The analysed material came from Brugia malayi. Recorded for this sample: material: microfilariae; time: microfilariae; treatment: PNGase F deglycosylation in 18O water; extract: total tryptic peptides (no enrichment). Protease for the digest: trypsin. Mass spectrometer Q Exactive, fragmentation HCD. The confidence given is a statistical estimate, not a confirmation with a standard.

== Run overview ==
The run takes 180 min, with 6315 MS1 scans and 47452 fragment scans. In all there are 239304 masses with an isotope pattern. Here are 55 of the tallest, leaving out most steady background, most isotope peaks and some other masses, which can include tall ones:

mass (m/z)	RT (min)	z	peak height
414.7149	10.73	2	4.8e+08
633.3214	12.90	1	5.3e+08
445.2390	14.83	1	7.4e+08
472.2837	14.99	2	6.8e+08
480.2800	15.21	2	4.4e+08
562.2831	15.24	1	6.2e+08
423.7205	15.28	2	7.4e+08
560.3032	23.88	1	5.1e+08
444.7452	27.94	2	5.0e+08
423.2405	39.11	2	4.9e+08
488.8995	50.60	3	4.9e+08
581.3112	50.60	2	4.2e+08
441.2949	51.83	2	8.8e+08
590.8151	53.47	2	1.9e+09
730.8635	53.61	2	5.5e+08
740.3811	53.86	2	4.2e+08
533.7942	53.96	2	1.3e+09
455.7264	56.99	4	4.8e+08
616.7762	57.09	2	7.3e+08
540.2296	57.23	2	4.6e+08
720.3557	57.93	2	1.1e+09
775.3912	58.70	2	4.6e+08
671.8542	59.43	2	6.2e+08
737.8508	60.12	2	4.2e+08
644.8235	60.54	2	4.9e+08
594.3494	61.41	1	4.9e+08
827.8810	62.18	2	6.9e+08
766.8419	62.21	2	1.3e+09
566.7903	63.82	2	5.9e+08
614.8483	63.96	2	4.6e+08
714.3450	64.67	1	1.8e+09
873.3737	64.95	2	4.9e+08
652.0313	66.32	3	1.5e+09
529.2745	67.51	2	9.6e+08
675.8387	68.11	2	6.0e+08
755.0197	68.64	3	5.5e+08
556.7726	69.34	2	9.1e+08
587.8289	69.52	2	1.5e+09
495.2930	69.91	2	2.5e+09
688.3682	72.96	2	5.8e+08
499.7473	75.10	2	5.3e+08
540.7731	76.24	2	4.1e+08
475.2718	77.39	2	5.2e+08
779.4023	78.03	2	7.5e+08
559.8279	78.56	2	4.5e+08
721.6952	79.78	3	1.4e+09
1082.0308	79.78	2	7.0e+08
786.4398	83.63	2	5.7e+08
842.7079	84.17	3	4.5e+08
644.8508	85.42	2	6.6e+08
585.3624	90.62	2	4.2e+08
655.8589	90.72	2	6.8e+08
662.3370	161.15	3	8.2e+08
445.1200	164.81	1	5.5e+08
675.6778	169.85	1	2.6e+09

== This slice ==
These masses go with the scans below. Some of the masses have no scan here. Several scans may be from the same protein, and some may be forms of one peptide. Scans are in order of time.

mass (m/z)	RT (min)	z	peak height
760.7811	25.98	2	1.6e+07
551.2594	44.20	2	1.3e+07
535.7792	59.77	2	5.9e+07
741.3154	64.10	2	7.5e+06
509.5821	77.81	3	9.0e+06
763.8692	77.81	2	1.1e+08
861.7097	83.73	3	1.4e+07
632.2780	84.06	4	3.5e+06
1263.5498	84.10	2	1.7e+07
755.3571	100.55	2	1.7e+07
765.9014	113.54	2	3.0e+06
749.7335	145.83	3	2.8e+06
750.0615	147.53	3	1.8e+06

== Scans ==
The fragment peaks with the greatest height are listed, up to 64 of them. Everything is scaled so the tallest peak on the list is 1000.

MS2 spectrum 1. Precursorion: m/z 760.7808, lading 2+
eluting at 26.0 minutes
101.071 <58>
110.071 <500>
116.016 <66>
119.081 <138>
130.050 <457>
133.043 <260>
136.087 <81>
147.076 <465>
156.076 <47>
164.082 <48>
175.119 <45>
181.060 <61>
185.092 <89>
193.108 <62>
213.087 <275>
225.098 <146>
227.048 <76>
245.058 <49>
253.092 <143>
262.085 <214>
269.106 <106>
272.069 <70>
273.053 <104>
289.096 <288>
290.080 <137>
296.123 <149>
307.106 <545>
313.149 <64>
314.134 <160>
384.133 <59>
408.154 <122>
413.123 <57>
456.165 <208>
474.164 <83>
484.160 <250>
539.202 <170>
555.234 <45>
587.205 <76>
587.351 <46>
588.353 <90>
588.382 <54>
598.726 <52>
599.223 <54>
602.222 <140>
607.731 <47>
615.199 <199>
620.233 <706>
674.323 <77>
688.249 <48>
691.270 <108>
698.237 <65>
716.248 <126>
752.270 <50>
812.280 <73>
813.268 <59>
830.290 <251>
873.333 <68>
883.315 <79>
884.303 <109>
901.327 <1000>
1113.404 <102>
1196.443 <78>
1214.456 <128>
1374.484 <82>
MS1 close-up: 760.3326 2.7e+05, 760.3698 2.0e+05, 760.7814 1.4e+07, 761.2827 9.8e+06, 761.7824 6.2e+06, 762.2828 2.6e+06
Peptide matches:
  AC(cam)DHMTNAPDTC(cam)Q | firm, 99%
From: a variant or close relative of Endochitinase (P29030)
Peak identities: 101.071 Q immonium | 110.071 H immonium | 130.050 y1-NH3 | 133.043 C(cam) immonium | 147.076 y1 | 185.092 PD-CO internal | 213.087 PD internal | 225.098 DH-CO internal | 253.092 DH internal | 262.085 TC(cam) internal | 269.106 HM internal | 289.096 y2-H2O | 290.080 y2-NH3 | 296.123 PDT-H2O internal | 307.106 y2 | 314.134 PDT internal | 384.133 DHM internal | 408.154 y3 | 413.123 C(cam)DH internal | 456.165 a4 | 474.164 PDTC(cam) internal | 484.160 b4 | 587.205 a5 | 598.726 b11-H2O²⁺ | 599.223 b11-NH3²⁺ | 602.222 y5-H2O | 607.731 b11²⁺ | 615.199 b5 | 620.233 y5 | 688.249 a6 | 691.270 y6 | 698.237 b6-H2O | 716.248 b6 | 752.270 parent-NH3²⁺ | 812.280 b7-H2O | 813.268 b7-NH3 | 830.290 b7 | 873.333 a8 | 883.315 b8-H2O | 884.303 b8-NH3 | 901.327 b8 | 1113.404 b10 | 1196.443 b11-H2O | 1214.456 b11 | 1374.484 b12

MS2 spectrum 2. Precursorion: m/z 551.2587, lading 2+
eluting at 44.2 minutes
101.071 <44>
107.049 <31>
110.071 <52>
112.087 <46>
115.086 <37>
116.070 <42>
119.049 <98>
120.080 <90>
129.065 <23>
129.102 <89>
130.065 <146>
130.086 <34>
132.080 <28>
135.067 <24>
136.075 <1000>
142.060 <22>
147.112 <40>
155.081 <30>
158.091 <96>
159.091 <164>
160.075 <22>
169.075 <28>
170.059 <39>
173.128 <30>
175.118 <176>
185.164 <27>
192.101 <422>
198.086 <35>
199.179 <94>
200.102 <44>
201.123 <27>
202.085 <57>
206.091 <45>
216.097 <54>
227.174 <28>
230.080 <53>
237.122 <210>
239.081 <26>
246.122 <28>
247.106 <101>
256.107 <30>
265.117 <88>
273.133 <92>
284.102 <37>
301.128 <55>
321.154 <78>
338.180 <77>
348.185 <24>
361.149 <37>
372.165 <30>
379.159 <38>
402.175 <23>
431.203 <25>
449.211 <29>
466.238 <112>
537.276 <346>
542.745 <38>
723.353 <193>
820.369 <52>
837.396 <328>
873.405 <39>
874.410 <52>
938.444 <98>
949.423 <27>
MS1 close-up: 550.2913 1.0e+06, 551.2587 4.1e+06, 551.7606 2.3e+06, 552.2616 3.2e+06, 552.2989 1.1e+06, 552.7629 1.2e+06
Peptide matches:
  YTNWAQYR | firm, 99%
From: Endochitinase (P29030)
Peak identities: 101.071 Q immonium | 112.087 R-NH3 immonium | 136.075 Y immonium | 158.091 y1-NH3 | 159.091 W immonium | 175.118 y1 | 198.086 TN-H2O internal | 200.102 AQ internal | 216.097 TN internal | 237.122 a2 | 247.106 b2-H2O | 265.117 b2 | 273.133 NW-CO internal | 301.128 NW internal | 321.154 y2-NH3 | 338.180 y2 | 361.149 b3-H2O | 372.165 NWA internal | 379.159 b3 | 402.175 TNW internal | 449.211 y3-NH3 | 466.238 y3 | 537.276 y4 | 542.745 parent-NH3²⁺ | 723.353 y5 | 820.369 y6-NH3 | 837.396 y6 | 938.444 y7

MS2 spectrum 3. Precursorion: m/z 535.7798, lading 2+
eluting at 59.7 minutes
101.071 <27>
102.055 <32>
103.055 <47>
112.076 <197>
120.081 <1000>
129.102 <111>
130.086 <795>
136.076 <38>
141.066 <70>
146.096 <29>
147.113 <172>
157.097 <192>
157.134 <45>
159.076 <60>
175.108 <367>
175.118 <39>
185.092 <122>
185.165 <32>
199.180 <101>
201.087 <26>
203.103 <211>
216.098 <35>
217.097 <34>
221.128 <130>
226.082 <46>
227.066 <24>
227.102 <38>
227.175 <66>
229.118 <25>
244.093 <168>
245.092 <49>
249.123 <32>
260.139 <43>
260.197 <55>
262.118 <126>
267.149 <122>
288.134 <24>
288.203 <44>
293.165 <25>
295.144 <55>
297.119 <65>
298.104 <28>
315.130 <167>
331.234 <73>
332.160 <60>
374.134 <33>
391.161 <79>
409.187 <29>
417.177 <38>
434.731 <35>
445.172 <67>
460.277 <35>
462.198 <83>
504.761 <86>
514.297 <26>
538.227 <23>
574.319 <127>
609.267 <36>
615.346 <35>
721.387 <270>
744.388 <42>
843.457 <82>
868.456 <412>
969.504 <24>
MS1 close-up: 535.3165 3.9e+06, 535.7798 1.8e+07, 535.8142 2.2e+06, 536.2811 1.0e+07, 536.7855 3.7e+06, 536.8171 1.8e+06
Peptide matches:
  TTFFNEAIK | firm, 99%
From: a variant or close relative of Endochitinase (P29030)
Peak identities: 102.055 E immonium | 120.081 F immonium | 129.102 y1-H2O | 130.086 y1-NH3 | 147.113 y1 | 175.108 a2 | 185.092 b2-H2O | 201.087 EA internal | 203.103 b2 | 216.098 NE-CO internal | 221.128 TF-CO internal | 226.082 NE-H2O internal | 244.093 NE internal | 249.123 TF internal | 260.197 y2 | 262.118 FN internal | 267.149 FF-CO internal | 295.144 FF internal | 297.119 NEA-H2O internal | 315.130 NEA internal | 331.234 y3 | 332.160 b3-H2O | 391.161 FNE internal | 409.187 FFN internal | 434.731 y7²⁺ | 460.277 y4 | 462.198 FNEA internal | 538.227 FFNE internal | 574.319 y5 | 721.387 y6 | 868.456 y7 | 969.504 y8

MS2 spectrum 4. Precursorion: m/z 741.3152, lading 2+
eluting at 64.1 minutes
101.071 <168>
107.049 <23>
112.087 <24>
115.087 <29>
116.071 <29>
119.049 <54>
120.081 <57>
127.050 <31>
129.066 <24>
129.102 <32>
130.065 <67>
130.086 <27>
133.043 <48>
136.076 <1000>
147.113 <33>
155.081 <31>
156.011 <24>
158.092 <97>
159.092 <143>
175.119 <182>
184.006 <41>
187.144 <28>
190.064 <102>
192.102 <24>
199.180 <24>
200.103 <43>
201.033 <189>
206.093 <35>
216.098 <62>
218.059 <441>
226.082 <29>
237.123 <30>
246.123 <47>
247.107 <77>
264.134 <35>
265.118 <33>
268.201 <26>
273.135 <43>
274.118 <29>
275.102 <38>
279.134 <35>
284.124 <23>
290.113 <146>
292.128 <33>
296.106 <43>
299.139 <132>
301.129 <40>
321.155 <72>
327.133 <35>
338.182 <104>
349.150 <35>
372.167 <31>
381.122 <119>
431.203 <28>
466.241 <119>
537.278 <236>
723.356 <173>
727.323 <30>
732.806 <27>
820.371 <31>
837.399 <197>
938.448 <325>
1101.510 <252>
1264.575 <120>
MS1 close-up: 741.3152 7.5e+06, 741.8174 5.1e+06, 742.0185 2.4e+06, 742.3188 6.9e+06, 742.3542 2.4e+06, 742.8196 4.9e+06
Relative to scan 2, this peptide measures about 380.11 Da heavier. Recurring here: that scan's y1, y2, y3, y4, y5, y6 and y7.
Peptide matches:
  GC(cam)YYTNWAQYR | firm, 99%
From: Endochitinase (P29030)
Peak identities: 101.071 Q immonium | 112.087 R-NH3 immonium | 133.043 C(cam) immonium | 136.076 Y immonium | 158.092 y1-NH3 | 159.092 W immonium | 175.119 y1 | 190.064 a2 | 200.103 AQ internal | 216.098 TN internal | 218.059 b2 | 237.123 YT-CO internal | 247.107 YT-H2O internal | 264.134 QY-CO internal | 265.118 YT internal | 273.135 NW-CO internal | 292.128 QY internal | 299.139 YY-CO internal | 301.129 NW internal | 321.155 y2-NH3 | 327.133 YY internal | 338.182 y2 | 372.167 NWA internal | 381.122 b3 | 466.241 y3 | 537.278 y4 | 723.356 y5 | 732.806 parent-NH3²⁺ | 820.371 y6-NH3 | 837.399 y6 | 938.448 y7 | 1101.510 y8 | 1264.575 y9

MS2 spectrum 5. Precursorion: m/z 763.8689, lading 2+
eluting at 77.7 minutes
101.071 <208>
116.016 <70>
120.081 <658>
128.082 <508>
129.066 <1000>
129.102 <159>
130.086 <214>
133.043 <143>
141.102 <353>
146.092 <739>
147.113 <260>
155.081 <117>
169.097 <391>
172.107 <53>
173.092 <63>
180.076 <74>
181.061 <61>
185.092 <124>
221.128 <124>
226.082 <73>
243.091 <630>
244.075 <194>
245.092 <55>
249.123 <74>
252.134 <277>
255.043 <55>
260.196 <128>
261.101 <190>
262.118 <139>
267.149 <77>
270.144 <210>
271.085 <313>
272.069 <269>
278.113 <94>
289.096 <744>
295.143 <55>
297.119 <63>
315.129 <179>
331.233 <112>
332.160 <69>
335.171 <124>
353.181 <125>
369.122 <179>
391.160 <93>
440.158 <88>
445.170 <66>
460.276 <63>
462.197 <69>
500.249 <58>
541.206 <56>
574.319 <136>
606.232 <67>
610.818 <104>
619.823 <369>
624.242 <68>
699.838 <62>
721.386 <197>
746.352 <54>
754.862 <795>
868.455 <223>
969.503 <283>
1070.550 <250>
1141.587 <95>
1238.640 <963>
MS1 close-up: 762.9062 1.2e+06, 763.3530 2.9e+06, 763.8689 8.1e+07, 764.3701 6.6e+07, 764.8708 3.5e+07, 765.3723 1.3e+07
Relative to scan 3, the neutral mass is about 456.18 Da heavier. Recurring here: scan 3's y1, y2, y3, y4, y5, y6, y7 and y8.
Peptide matches:
  QC(cam)PATTFFNEAIK | firm, 99%
From: a variant or close relative of Endochitinase (P29030)
Peak identities: 101.071 a1 | 120.081 F immonium | 129.102 y1-H2O | 130.086 y1-NH3 | 133.043 C(cam) immonium | 141.102 PA-CO internal | 147.113 y1 | 155.081 AT-H2O internal | 169.097 PA internal | 173.092 AT internal | 221.128 TF-CO internal | 249.123 TF internal | 252.134 PAT-H2O internal | 260.196 y2 | 261.101 a2 | 262.118 FN internal | 267.149 FF-CO internal | 270.144 PAT internal | 271.085 b2-H2O | 272.069 b2-NH3 | 289.096 b2 | 295.143 FF internal | 297.119 NEA-H2O internal | 315.129 NEA internal | 331.233 y3 | 369.122 b3-NH3 | 391.160 FNE internal | 440.158 b4-NH3 | 460.276 y4 | 462.197 FNEA internal | 541.206 b5-NH3 | 574.319 y5 | 610.818 y11-H2O²⁺ | 619.823 y11²⁺ | 699.838 y12²⁺ | 721.386 y6 | 754.862 parent-H2O²⁺ | 868.455 y7 | 969.503 y8 | 1070.550 y9 | 1141.587 y10 | 1238.640 y11

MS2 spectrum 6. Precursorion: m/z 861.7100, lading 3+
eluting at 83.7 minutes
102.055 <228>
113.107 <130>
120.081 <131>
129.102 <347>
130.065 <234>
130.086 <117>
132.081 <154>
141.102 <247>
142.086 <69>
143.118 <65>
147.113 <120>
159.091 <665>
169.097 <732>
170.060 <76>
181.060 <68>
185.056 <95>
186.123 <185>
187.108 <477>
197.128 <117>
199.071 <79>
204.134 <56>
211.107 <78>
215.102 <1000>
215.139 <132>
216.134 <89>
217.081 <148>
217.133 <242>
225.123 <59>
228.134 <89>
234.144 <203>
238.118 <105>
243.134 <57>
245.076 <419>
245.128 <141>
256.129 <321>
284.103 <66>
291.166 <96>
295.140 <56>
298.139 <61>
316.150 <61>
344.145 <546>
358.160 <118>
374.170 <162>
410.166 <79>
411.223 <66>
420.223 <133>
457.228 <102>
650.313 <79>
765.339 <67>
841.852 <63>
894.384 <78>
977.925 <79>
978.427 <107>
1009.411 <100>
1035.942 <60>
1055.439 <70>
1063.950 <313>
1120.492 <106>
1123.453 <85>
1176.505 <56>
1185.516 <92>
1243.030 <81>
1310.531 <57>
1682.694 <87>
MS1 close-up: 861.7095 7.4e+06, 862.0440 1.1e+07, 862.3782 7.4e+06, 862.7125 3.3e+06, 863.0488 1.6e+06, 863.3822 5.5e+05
Peptide matches:
  VDELGDSK(cam)PFEWNDEDTEWSK | fair, 70%
From: Endochitinase (P29030), if the peptide is right
Peak identities: 102.055 E immonium | 120.081 F immonium | 129.102 y1-H2O | 130.086 y1-NH3 | 147.113 y1 | 159.091 W immonium | 187.108 a2 | 199.071 DT-H2O internal | 215.102 b2 | 215.139 EL-CO internal | 216.134 y2-H2O | 217.081 DT internal | 217.133 PF-CO internal | 225.123 EL-H2O internal | 234.144 y2 | 243.134 EL internal | 245.076 DE internal | 245.128 PF internal | 316.150 a3 | 344.145 b3 | 358.160 DEL internal | 374.170 y6-H2O²⁺ | 420.223 y3 | 457.228 b4 | 650.313 y5 | 765.339 y6 | 841.852 y13²⁺ | 894.384 y7 | 977.925 y15²⁺ | 978.427 y15²⁺ M+1 | 1009.411 y8 | 1055.439 y17-NH3²⁺ | 1063.950 y17²⁺ | 1120.492 y18²⁺ | 1123.453 y9 | 1176.505 y19-NH3²⁺ | 1682.694 y13

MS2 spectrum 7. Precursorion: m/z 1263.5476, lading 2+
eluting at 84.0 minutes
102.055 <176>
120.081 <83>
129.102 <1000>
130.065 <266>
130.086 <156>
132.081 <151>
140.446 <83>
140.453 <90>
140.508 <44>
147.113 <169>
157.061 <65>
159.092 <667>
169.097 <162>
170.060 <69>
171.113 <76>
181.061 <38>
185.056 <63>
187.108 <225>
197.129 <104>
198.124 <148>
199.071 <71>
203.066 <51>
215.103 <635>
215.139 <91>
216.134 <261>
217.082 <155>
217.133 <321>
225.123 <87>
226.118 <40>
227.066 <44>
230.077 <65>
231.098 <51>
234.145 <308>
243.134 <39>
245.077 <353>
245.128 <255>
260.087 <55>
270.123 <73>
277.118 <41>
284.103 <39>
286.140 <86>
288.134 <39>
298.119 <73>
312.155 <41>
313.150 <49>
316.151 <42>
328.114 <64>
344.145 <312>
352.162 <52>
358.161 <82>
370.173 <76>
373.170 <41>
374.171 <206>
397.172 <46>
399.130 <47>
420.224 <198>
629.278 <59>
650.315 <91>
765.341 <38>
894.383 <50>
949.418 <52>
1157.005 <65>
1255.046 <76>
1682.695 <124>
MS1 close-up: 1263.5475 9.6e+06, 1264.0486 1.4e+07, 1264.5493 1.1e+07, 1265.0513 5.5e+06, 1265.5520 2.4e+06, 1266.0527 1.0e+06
Peptide matches:
  VDELGDSKPFEWNDEDTEWSK | firm, 99%
From: Endochitinase (P29030)
Peak identities: 102.055 E immonium | 120.081 F immonium | 129.102 y1-H2O | 130.086 y1-NH3 | 147.113 y1 | 159.092 W immonium | 187.108 a2 | 215.103 b2 | 216.134 y2-H2O | 234.145 y2 | 260.087 GDS internal | 286.140 LGD internal | 316.151 a3 | 344.145 b3 | 358.161 DEL internal | 373.170 LGDS internal | 374.171 PFE internal | 420.224 y3 | 629.278 b6 | 650.315 y5 | 765.341 y6 | 894.383 y7 | 949.418 y15²⁺ | 1255.046 parent-NH3²⁺ | 1682.695 y13

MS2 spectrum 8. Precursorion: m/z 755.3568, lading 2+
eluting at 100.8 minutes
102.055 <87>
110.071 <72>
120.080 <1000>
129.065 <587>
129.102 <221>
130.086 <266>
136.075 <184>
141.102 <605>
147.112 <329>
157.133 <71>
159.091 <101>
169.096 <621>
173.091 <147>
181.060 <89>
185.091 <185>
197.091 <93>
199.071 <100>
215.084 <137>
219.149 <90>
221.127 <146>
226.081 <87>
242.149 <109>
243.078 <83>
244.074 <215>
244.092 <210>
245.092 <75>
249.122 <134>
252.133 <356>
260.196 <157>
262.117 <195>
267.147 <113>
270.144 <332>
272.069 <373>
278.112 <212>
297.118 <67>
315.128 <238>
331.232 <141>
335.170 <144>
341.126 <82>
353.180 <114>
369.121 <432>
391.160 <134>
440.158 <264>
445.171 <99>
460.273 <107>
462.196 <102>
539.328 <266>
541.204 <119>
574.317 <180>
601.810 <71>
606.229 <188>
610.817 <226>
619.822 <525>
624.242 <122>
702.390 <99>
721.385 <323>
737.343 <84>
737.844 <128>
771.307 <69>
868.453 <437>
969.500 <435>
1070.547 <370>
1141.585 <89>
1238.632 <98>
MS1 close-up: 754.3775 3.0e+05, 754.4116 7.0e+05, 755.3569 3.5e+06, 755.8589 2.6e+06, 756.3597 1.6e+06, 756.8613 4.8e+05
Relative to scan 5, this peptide measures about 17.02 Da lighter. Recurring here: scan 5's y5, y6, y7, y8, y9, y10, y11 and y11²⁺. Moved by the same mass: that scan's b2 to 272.069.
Peptide matches:
  (pyro)-QC(cam)PATTFFNEAIK | firm, 99%
From: a variant or close relative of Endochitinase (P29030)
Peak identities: 102.055 E immonium | 120.080 F immonium | 129.102 y1-H2O | 130.086 y1-NH3 | 141.102 PA-CO internal | 147.112 y1 | 169.096 PA internal | 173.091 AT internal | 221.127 TF-CO internal | 226.081 NE-H2O internal | 244.074 a2 | 244.092 NE internal | 249.122 TF internal | 252.133 PAT-H2O internal | 260.196 y2 | 262.117 FN internal | 270.144 PAT internal | 272.069 b2 | 297.118 NEA-H2O internal | 315.128 NEA internal | 331.232 y3 | 341.126 a3 | 369.121 b3 | 391.160 FNE internal | 440.158 b4 | 460.273 y4 | 462.196 FNEA internal | 541.204 b5 | 574.317 y5 | 610.817 y11-H2O²⁺ | 619.822 y11²⁺ | 624.242 b6-H2O | 721.385 y6 | 771.307 b7-H2O | 868.453 y7 | 969.500 y8 | 1070.547 y9 | 1141.585 y10 | 1238.632 y11

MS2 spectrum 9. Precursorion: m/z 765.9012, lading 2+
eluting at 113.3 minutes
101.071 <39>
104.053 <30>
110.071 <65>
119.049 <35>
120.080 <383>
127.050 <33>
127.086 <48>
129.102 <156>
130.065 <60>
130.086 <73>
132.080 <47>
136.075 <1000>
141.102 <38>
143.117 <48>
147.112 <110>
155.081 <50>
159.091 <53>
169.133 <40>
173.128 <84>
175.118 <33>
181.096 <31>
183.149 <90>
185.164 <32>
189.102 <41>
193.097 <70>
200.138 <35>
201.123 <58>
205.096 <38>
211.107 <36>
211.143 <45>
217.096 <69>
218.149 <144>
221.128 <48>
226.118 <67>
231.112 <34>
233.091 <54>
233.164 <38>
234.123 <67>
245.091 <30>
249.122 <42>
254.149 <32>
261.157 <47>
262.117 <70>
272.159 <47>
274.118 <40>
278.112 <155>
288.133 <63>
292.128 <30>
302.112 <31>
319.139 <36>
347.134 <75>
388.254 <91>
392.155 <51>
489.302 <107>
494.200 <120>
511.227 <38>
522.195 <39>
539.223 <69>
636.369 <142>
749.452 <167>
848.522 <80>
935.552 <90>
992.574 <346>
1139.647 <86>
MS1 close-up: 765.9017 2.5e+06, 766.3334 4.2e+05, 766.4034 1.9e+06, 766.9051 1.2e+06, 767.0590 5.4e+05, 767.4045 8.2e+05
Peptide matches:
  GGYNFGSVIFTGIAK | firm, 99%
From: a variant or close relative of Endochitinase (P29030)
Peak identities: 120.080 F immonium | 129.102 y1-H2O | 130.086 y1-NH3 | 136.075 Y immonium | 147.112 y1 | 200.138 y2-H2O | 201.123 y2-NH3 | 205.096 FG internal | 218.149 y2 | 221.128 FT-CO internal | 231.112 FT-H2O internal | 233.164 IF-CO internal | 234.123 NF-CO internal | 249.122 FT internal | 254.149 TGI-H2O internal | 261.157 IF internal | 262.117 NF internal | 272.159 TGI internal | 274.118 FGS-H2O internal | 278.112 b3 | 292.128 FGS internal | 319.139 NFG internal | 388.254 y4 | 392.155 b4 | 489.302 y5 | 511.227 a5 | 522.195 b5-NH3 | 539.223 b5 | 636.369 y6 | 749.452 y7 | 848.522 y8 | 935.552 y9 | 992.574 y10 | 1139.647 y11

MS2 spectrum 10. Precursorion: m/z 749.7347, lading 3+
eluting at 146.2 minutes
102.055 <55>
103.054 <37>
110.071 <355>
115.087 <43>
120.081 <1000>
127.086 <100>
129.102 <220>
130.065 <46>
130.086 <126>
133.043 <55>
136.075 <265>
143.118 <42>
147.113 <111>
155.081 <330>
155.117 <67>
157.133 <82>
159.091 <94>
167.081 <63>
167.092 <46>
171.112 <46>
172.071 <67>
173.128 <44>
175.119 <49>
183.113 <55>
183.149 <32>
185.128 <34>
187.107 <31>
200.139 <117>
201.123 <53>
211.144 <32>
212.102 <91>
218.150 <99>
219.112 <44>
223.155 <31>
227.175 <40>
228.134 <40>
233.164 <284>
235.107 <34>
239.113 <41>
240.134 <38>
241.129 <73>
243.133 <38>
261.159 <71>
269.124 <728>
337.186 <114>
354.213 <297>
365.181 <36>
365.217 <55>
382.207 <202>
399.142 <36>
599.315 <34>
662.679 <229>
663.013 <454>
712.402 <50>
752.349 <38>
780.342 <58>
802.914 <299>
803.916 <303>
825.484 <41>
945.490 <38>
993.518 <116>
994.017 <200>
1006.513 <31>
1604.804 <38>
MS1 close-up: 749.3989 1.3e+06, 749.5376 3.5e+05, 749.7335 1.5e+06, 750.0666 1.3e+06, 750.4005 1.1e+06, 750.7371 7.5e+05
Peptide matches:
  FLPGNIPNGLC(cam)THILYAFAK isolated at M+1 | good, 85%
From: Endochitinase (P29030)
Peak identities: 110.071 H immonium | 120.081 F immonium | 129.102 y1-H2O | 130.086 y1-NH3 | 133.043 C(cam) immonium | 136.075 Y immonium | 147.113 y1 | 183.113 y3²⁺ | 200.139 y2-H2O | 201.123 y2-NH3 | 218.150 y2 | 233.164 a2 | 261.159 b2 | 269.124 PGN internal | 365.217 y3 | 382.207 LPGN internal | 399.142 C(cam)TH internal | 599.315 y5 | 662.679 y18³⁺ | 663.013 y18³⁺ M+1 | 712.402 y6 | 802.914 y14²⁺ | 825.484 y7 | 993.518 y18²⁺ | 994.017 y18²⁺ M+1 | 1006.513 b18-NH3²⁺

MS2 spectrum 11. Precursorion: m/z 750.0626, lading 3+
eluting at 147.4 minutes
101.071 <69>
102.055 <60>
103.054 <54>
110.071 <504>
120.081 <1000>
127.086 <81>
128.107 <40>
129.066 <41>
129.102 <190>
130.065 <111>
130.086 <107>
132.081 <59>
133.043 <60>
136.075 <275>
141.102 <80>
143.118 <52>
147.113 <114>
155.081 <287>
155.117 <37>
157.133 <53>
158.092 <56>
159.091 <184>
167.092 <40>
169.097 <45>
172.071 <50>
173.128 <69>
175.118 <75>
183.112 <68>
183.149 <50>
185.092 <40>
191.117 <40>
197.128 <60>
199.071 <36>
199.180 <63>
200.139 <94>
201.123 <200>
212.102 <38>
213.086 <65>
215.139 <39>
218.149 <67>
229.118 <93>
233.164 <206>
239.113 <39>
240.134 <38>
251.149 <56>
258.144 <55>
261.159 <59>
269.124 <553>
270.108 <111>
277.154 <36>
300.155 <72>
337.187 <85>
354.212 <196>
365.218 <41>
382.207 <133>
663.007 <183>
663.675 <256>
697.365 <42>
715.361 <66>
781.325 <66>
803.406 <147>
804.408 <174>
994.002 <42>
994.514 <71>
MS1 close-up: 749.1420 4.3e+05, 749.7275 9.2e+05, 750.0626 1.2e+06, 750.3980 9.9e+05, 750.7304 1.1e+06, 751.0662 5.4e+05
Peptide matches: none found

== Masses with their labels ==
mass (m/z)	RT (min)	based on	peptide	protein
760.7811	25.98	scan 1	AC(cam)DHMTNAPDTC(cam)Q	a variant or close relative of Endochitinase (P29030)
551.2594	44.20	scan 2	YTNWAQYR	Endochitinase (P29030)
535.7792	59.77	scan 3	TTFFNEAIK	a variant or close relative of Endochitinase (P29030)
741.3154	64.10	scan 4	GC(cam)YYTNWAQYR	Endochitinase (P29030)
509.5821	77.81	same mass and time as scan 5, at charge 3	QC(cam)PATTFFNEAIK	a variant or close relative of Endochitinase (P29030)
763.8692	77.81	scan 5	QC(cam)PATTFFNEAIK	a variant or close relative of Endochitinase (P29030)
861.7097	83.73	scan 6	VDELGDSK(cam)PFEWNDEDTEWSK (uncertain)	Endochitinase (P29030), if the peptide is right
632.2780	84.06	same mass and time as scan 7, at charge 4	VDELGDSKPFEWNDEDTEWSK	Endochitinase (P29030)
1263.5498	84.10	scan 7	VDELGDSKPFEWNDEDTEWSK	Endochitinase (P29030)
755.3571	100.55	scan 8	(pyro)-QC(cam)PATTFFNEAIK	a variant or close relative of Endochitinase (P29030)
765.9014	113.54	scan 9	GGYNFGSVIFTGIAK	a variant or close relative of Endochitinase (P29030)
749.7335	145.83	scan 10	FLPGNIPNGLC(cam)THILYAFAK isolated at M+1	Endochitinase (P29030)
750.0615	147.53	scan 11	not assigned	-

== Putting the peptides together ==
- Scans 1, 2, 3, 4, 5, 7, 8, 9 and 10: 8 peptides of Endochitinase (P29030) or of its close relatives. Scan 6 may belong here too.